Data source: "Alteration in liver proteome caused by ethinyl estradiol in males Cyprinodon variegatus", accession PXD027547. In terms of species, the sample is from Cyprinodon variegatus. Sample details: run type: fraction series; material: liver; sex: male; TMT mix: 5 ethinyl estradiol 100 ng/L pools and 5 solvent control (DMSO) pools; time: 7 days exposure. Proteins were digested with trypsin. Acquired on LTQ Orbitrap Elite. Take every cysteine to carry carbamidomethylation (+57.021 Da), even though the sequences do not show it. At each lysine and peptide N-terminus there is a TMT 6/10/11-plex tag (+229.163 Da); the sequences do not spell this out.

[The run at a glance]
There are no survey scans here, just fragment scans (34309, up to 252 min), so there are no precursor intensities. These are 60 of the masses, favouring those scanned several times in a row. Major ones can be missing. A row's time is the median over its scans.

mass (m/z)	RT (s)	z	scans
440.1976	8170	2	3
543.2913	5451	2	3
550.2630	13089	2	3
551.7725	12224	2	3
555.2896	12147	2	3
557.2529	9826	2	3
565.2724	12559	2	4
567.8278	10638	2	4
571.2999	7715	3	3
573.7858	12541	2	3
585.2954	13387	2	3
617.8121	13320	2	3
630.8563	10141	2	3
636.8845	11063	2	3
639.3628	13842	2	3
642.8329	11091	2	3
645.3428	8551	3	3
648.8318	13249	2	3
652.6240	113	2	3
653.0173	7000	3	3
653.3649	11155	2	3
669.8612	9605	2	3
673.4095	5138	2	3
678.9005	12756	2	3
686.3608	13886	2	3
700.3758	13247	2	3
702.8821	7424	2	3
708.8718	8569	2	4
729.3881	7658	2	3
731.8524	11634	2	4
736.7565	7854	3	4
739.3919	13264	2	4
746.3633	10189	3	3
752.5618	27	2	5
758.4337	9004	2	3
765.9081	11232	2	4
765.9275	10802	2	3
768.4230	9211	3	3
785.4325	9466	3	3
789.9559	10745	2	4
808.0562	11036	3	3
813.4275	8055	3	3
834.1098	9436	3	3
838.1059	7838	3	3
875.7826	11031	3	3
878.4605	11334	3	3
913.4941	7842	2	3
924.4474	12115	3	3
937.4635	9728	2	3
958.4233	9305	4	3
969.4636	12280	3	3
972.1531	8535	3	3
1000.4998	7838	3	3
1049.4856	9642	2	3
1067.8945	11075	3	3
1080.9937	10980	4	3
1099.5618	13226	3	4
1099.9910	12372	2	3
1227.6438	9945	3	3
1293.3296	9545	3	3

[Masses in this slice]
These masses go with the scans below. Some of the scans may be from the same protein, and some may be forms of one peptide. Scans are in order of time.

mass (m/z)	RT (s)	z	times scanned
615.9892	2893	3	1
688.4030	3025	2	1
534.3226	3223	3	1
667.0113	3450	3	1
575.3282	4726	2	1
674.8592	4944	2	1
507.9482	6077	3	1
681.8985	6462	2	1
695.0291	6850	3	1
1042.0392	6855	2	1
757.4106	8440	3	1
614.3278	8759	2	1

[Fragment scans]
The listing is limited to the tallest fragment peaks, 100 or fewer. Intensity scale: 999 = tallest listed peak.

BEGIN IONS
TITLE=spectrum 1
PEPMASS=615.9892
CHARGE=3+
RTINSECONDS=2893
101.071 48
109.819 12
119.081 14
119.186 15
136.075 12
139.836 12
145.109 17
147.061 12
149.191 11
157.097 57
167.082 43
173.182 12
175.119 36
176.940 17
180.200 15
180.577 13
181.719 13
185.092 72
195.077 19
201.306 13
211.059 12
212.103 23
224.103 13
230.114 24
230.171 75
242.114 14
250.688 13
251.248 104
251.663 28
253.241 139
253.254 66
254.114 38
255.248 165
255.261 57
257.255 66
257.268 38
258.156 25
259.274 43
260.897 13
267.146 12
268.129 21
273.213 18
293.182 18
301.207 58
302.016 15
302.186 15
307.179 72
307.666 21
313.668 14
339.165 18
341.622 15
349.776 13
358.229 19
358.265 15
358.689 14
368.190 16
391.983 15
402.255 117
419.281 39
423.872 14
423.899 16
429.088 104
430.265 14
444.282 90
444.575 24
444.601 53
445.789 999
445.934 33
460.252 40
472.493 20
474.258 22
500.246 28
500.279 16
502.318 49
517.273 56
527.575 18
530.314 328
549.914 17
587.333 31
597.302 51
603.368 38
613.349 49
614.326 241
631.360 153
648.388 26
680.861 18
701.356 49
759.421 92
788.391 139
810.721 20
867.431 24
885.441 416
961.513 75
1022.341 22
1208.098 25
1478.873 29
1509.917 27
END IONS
Best hit: ATQTQTTPSSPGPSTR
Posterior probability: 0.99
Not ruled out: none
Assignments: 885.441 is y9, 530.314 is b3, 614.326 is y6, 631.360 is b4, 788.391 is y8, 402.255 is b2, 759.421 is b5, 230.171 is whole tag, 961.513 is b7, 301.207 is b1, 517.273 is y5, 597.302 is y6-NH3, 502.318 is a3, 701.356 is y7, 613.349 is b4-H2O, 101.071 is imm. Q, 460.252 is y4, 603.368 is a4, 175.119 is y1, 500.246 is y5-NH3, 258.156 is y2-H2O, 867.431 is y9-H2O, 307.666 is y6²⁺, 273.213 is a1, 339.165 is internal SPGP, 242.114 is internal SPG, 224.103 is internal SPG-H2O

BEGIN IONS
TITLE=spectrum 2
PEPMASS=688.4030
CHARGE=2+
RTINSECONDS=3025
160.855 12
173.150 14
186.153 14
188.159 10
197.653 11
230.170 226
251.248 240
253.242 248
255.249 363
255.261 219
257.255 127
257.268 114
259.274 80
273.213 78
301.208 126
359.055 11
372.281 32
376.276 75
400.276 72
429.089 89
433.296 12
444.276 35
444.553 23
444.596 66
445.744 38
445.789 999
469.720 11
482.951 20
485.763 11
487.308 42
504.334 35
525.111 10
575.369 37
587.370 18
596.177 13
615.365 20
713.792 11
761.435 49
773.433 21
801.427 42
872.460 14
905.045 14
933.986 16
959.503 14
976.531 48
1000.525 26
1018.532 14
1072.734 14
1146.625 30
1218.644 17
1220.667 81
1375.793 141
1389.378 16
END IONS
Best hit: AVSQGEAQK
Posterior probability: 0.99
Not ruled out: none
Assignments: 230.170 is whole tag, 1375.793 is precursor, 301.208 is b1, 273.213 is a1, 376.276 is y1, 400.276 is b2, 761.435 is y5, 976.531 is y7, 487.308 is b3, 801.427 is b6, 575.369 is y3, 504.334 is y2, 372.281 is a2, 1000.525 is b8, 773.433 is a6, 615.365 is b4, 587.370 is a4, 959.503 is y7-NH3, 872.460 is b7

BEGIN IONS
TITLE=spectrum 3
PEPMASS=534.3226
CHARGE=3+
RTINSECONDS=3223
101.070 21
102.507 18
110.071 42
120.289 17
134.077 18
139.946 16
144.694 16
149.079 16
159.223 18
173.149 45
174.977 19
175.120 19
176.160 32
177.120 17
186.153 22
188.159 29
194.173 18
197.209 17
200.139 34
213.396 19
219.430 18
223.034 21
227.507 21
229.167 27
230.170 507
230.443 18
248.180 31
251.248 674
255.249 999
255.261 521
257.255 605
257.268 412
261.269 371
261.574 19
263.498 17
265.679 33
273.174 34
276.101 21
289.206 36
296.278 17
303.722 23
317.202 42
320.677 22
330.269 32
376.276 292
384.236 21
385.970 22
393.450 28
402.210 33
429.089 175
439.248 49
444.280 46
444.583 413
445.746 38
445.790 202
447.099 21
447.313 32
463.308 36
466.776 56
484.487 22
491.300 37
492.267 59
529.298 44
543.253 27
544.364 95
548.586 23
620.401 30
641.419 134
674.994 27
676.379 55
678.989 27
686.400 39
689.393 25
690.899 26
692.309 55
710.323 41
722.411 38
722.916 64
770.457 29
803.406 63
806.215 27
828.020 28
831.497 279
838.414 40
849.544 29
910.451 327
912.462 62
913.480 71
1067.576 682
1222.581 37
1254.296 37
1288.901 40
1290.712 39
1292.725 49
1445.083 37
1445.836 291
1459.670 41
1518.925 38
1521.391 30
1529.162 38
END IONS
Best hit: EKDEPPAK
Posterior probability: 0.75
Not ruled out: none
Assignments: 230.170 is whole tag, 376.276 is y1, 831.497 is b3, 641.419 is y4, 544.364 is y3, 529.298 is b5²⁺, 447.313 is y2, 770.457 is y5

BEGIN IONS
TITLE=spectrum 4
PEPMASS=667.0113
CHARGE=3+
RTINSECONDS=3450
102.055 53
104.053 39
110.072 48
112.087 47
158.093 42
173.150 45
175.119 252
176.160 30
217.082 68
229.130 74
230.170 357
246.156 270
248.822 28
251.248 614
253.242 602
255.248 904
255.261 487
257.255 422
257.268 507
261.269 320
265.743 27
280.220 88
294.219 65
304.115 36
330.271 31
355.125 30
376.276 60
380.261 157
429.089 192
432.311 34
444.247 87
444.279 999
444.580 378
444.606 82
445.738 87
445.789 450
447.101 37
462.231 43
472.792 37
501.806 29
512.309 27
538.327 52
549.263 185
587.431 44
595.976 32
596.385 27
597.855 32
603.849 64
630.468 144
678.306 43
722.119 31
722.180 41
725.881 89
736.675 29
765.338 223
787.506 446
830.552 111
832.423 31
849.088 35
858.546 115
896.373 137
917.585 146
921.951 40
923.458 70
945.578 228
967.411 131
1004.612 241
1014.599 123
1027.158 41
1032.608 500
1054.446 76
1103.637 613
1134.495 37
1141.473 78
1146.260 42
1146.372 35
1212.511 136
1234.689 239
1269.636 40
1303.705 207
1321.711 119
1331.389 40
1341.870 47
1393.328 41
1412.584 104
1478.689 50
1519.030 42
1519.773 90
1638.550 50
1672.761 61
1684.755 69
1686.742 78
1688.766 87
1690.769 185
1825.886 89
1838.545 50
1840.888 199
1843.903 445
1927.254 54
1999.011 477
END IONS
Best hit: KAEASSAMSESSEAR
Posterior probability: 0.99
Not ruled out: none
Assignments: 1103.637 is b7, 1032.608 is b6, 1999.011 is precursor, 787.506 is b3, 230.170 is whole tag, 246.156 is y2, 175.119 is y1, 1004.612 is a6, 1234.689 is b8, 945.578 is b5, 765.338 is y7, 1303.705 is b9-H2O, 549.263 is y5, 917.585 is a5, 630.468 is a2, 896.373 is y8, 1212.511 is y12, 967.411 is y9, 1014.599 is b6-H2O, 1321.711 is b9, 858.546 is b4, 830.552 is a4, 1412.584 is y14, 1519.773 is b11-H2O, 725.881 is b10²⁺, 1141.473 is y11, 1054.446 is y10, 229.130 is y2-NH3, 294.219 is b1²⁺, 102.055 is imm. E, 112.087 is imm. R-NH3, 587.431 is b1, 678.306 is y6, 462.231 is y4, 158.093 is y1-NH3, 104.053 is imm. M, 304.115 is internal SES

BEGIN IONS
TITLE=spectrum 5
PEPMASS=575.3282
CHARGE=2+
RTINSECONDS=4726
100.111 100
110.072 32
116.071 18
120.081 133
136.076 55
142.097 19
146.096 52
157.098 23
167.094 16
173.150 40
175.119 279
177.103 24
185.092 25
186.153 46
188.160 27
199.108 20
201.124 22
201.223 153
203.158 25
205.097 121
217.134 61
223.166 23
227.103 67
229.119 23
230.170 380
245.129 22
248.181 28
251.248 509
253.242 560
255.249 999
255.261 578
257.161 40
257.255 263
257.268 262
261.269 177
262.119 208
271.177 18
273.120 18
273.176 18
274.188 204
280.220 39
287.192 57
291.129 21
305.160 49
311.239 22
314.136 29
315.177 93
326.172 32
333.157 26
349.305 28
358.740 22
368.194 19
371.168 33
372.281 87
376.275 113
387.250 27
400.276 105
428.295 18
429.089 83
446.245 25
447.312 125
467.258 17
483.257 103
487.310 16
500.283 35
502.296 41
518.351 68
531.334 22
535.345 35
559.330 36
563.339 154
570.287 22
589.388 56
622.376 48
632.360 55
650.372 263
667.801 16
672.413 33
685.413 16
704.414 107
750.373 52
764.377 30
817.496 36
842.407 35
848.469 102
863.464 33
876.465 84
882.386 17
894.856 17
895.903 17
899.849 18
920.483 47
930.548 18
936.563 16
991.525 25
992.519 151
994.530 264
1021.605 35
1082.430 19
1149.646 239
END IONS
Best hit: GLYSPEVR
Posterior probability: 0.98
Not ruled out: none
Assignments: 230.170 is whole tag, 175.119 is y1, 650.372 is b4, 1149.646 is precursor, 274.188 is y2, 563.339 is b3, 400.276 is b2, 483.257 is y4-NH3, 848.469 is a6, 372.281 is a2, 876.465 is b6, 287.192 is b1, 136.076 is imm. Y, 632.360 is b4-H2O, 750.373 is y6, 622.376 is a4, 257.161 is y2-NH3, 500.283 is y4, 535.345 is a3, 863.464 is y7, 570.287 is y5-NH3

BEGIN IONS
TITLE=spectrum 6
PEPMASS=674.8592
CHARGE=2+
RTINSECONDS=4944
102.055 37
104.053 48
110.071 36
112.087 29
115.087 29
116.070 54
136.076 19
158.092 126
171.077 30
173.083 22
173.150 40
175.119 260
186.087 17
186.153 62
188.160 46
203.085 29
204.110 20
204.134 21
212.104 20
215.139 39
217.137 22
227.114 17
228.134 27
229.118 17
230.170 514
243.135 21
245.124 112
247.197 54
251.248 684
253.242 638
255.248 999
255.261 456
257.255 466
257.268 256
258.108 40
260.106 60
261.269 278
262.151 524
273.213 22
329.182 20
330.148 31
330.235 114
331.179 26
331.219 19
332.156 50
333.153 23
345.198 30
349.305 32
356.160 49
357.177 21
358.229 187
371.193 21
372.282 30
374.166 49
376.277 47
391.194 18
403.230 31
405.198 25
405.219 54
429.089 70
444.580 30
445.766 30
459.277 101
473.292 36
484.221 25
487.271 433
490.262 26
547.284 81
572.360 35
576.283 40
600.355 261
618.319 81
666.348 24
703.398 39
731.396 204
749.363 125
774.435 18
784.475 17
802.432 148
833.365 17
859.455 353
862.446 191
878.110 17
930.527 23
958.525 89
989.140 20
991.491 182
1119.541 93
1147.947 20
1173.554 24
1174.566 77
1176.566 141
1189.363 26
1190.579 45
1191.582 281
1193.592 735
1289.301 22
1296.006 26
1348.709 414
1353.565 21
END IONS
Best hit: QEIMAGVESR
Posterior probability: 0.99
Not ruled out: none
Assignments: 262.151 is y2, 230.170 is whole tag, 487.271 is b2, 1348.709 is precursor, 859.455 is b6, 600.355 is b3, 175.119 is y1, 731.396 is b4, 862.446 is y8, 358.229 is b1, 991.491 is y9, 802.432 is b5, 158.092 is y1-NH3, 749.363 is y7, 330.235 is a1, 245.124 is y2-NH3, 459.277 is a2, 958.525 is b7, 547.284 is y5, 618.319 is y6, 260.106 is internal MAG, 374.166 is y3-NH3, 104.053 is imm. M, 703.398 is a4, 102.055 is imm. E, 572.360 is a3, 112.087 is imm. R-NH3, 228.134 is internal AGV, 490.262 is y4, 666.348 is precursor-NH3²⁺, 930.527 is a7, 357.177 is internal AGVE, 391.194 is y3, 774.435 is a5

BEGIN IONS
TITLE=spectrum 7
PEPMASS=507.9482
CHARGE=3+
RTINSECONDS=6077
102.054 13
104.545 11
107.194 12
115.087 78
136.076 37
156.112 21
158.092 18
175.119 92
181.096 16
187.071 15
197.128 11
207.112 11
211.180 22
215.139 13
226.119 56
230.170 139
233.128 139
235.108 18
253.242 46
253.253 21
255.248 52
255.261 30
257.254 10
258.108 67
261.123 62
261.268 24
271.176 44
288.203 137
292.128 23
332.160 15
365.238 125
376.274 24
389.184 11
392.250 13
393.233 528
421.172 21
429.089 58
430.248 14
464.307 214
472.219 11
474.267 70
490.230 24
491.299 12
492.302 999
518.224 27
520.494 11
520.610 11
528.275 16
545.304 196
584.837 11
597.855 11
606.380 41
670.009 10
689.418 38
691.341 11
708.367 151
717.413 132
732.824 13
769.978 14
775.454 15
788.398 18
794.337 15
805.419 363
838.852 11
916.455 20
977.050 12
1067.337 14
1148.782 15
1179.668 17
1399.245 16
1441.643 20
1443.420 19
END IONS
Best hit: YVPQPYAGEIR
Posterior probability: 0.99
Not ruled out: none
Assignments: 492.302 is b2, 393.233 is b1, 805.419 is y7, 464.307 is a2, 545.304 is y5, 708.367 is y6, 233.128 is internal PY-CO, 230.170 is whole tag, 288.203 is y2, 717.413 is b4, 365.238 is a1, 175.119 is y1, 474.267 is y4, 258.108 is internal AGE, 261.123 is internal PY, 226.119 is internal PQ, 271.176 is y2-NH3, 689.418 is a4, 136.076 is imm. Y, 518.224 is internal PYAGE, 292.128 is internal YAG, 421.172 is internal YAGE, 916.455 is y8-NH3, 158.092 is y1-NH3, 788.398 is y7-NH3, 235.108 is internal YA, 528.275 is y5-NH3, 187.071 is internal GE, 332.160 is internal PYA, 102.054 is imm. E, 389.184 is internal QPY, 197.128 is internal VP, 207.112 is internal YA-CO, 691.341 is y6-NH3

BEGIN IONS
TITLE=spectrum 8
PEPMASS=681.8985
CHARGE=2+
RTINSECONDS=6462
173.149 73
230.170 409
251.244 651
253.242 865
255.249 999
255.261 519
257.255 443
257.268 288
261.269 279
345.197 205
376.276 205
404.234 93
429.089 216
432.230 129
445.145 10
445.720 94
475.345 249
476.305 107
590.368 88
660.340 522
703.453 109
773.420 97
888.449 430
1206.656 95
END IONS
Best hit: DSLDIDVK
Posterior probability: 0.99
Not ruled out: none
Assignments: 660.340 is b4, 888.449 is b6, 230.170 is whole tag, 475.345 is y2, 345.197 is b1, 376.276 is y1, 432.230 is b2, 703.453 is y4, 773.420 is b5, 404.234 is a2, 590.368 is y3

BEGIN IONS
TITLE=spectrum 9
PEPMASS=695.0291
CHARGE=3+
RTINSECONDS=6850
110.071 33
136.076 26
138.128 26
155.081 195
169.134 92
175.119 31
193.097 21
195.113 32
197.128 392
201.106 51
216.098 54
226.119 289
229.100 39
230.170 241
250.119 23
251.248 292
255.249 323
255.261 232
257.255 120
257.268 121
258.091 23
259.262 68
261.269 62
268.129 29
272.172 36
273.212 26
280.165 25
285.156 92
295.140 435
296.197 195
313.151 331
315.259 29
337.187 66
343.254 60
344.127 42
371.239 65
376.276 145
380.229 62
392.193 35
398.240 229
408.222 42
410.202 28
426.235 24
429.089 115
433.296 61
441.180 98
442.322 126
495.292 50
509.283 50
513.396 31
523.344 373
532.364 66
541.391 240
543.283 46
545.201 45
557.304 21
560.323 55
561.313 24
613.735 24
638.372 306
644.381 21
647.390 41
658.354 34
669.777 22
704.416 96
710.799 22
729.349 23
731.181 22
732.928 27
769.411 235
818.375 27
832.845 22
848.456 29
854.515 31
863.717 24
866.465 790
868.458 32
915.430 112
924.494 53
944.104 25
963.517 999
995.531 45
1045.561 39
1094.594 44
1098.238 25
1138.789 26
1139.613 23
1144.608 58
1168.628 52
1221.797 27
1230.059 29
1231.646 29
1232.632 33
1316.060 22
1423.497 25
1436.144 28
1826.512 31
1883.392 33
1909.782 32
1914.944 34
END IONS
Best hit: LVVPTDQDAPCTADVPR
Posterior probability: 0.90
Not ruled out: none
Assignments: 230.170 is whole tag, 541.391 is b3, 442.322 is b2, 915.430 is y8, 371.239 is y3, 343.254 is b1, 1168.628 is b9, 272.172 is y2, 658.354 is y6, 854.515 is b6, 175.119 is y1, 513.396 is a3, 315.259 is a1, 818.375 is y7, 557.304 is y5

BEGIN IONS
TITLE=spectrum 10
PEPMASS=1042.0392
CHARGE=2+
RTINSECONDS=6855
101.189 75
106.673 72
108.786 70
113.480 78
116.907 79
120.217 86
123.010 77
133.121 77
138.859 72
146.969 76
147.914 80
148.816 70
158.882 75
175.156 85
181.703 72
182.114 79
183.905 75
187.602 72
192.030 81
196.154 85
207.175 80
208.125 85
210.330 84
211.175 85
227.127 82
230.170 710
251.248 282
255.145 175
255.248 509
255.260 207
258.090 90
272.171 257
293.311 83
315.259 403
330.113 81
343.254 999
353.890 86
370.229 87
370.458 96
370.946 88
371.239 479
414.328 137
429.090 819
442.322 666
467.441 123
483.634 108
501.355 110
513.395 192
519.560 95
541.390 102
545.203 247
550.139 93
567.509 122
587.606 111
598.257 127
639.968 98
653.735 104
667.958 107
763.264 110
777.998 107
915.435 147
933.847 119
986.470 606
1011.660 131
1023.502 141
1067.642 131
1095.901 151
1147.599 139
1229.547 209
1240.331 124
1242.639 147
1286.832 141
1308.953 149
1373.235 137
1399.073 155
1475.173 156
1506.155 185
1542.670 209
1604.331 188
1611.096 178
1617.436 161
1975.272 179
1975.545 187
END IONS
The same neutral mass as scan 9, in a different charge state and at about the same time. The peaks in common include that scan's b1, b2, b3, y2, y3 and y8.
Best hit: LVVPTDQDAPCTADVPR
Posterior probability: 0.99
Not ruled out: none
Assignments: 343.254 is b1, 230.170 is whole tag, 442.322 is b2, 986.470 is y9, 371.239 is y3, 315.259 is a1, 272.171 is y2, 545.203 is internal PCTAD, 1229.547 is y11, 1542.670 is y14, 513.395 is a3, 255.145 is y2-NH3, 915.435 is y8, 414.328 is a2, 541.390 is b3

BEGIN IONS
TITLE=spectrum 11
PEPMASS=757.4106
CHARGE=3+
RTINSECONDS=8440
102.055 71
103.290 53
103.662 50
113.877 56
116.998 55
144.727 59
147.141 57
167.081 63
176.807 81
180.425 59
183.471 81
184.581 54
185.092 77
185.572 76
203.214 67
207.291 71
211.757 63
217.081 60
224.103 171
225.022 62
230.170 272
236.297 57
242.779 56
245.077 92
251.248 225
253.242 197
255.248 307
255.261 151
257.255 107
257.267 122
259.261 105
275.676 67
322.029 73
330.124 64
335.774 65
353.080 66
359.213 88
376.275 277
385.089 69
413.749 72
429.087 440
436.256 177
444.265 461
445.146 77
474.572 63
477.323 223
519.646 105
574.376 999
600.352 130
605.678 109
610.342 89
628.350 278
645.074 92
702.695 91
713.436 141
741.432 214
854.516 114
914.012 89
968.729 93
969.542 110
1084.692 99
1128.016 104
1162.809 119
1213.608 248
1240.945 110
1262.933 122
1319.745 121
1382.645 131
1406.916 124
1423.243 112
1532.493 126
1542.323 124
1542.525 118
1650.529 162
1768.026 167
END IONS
Best hit: VDPSLLDEDEGPSLPTK
Posterior probability: 0.99
Not ruled out: none
Assignments: 574.376 is y3, 444.265 is b2, 628.350 is b4, 376.275 is y1, 230.170 is whole tag, 1213.608 is b9, 477.323 is y2, 741.432 is b5, 713.436 is a5, 600.352 is a4, 854.516 is b6, 969.542 is b7, 610.342 is b4-H2O, 102.055 is imm. E

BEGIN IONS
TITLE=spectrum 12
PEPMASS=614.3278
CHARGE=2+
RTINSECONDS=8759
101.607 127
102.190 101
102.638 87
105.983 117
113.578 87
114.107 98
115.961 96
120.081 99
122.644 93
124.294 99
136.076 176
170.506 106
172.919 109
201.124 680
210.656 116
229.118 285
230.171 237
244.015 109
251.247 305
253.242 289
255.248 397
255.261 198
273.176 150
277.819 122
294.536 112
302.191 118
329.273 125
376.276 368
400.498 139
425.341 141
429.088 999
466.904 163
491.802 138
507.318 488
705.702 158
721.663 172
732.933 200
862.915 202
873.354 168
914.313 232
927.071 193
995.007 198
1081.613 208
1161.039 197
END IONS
Best hit: not identified

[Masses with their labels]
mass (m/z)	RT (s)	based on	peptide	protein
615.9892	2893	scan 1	ATQTQTTPSSPGPSTR	Bridge-like lipid transfer protein family member 3B (A0A3Q2CWD6)
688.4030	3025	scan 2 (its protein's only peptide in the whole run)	AVSQGEAQK	Si:dkey-34d22.2 (A0A3Q2D720) (rests on one peptide)
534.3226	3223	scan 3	EKDEPPAK (uncertain)	Apoptotic chromatin condensation inducer 1b (A0A3Q2CRC6), if the peptide is right
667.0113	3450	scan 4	KAEASSAMSESSEAR	ADP-ribosylation factor GTPase activating protein 2 (A0A3Q2E4Y5)
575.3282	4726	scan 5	GLYSPEVR	Bridge-like lipid transfer protein family member 3B (A0A3Q2CWD6)
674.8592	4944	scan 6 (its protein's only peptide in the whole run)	QEIMAGVESR	Alcohol dehydrogenase 1-like (A0A3Q2GMK4) (rests on one peptide)
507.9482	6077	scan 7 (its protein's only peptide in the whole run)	YVPQPYAGEIR	Acid ceramidase N-terminal domain-containing protein (A0A3Q2DD85) (rests on one peptide)
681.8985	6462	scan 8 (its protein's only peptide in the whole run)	DSLDIDVK	Endophilin-A2 (A0A3Q2CCI2) (rests on one peptide)
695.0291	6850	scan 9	LVVPTDQDAPCTADVPR	Bridge-like lipid transfer protein family member 3B (A0A3Q2CWD6)
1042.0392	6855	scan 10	LVVPTDQDAPCTADVPR	Bridge-like lipid transfer protein family member 3B (A0A3Q2CWD6)
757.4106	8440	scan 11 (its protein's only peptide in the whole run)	VDPSLLDEDEGPSLPTK	Protein RER1 (A0A3Q2G9I0) (rests on one peptide)
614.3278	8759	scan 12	no label	-

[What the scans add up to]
- Scans 1, 5, 9 and 10: 3 peptides of Bridge-like lipid transfer protein family member 3B (A0A3Q2CWD6). These scans cover residues 572-588, 1216-1223 and 1361-1376 of its 1420 residues.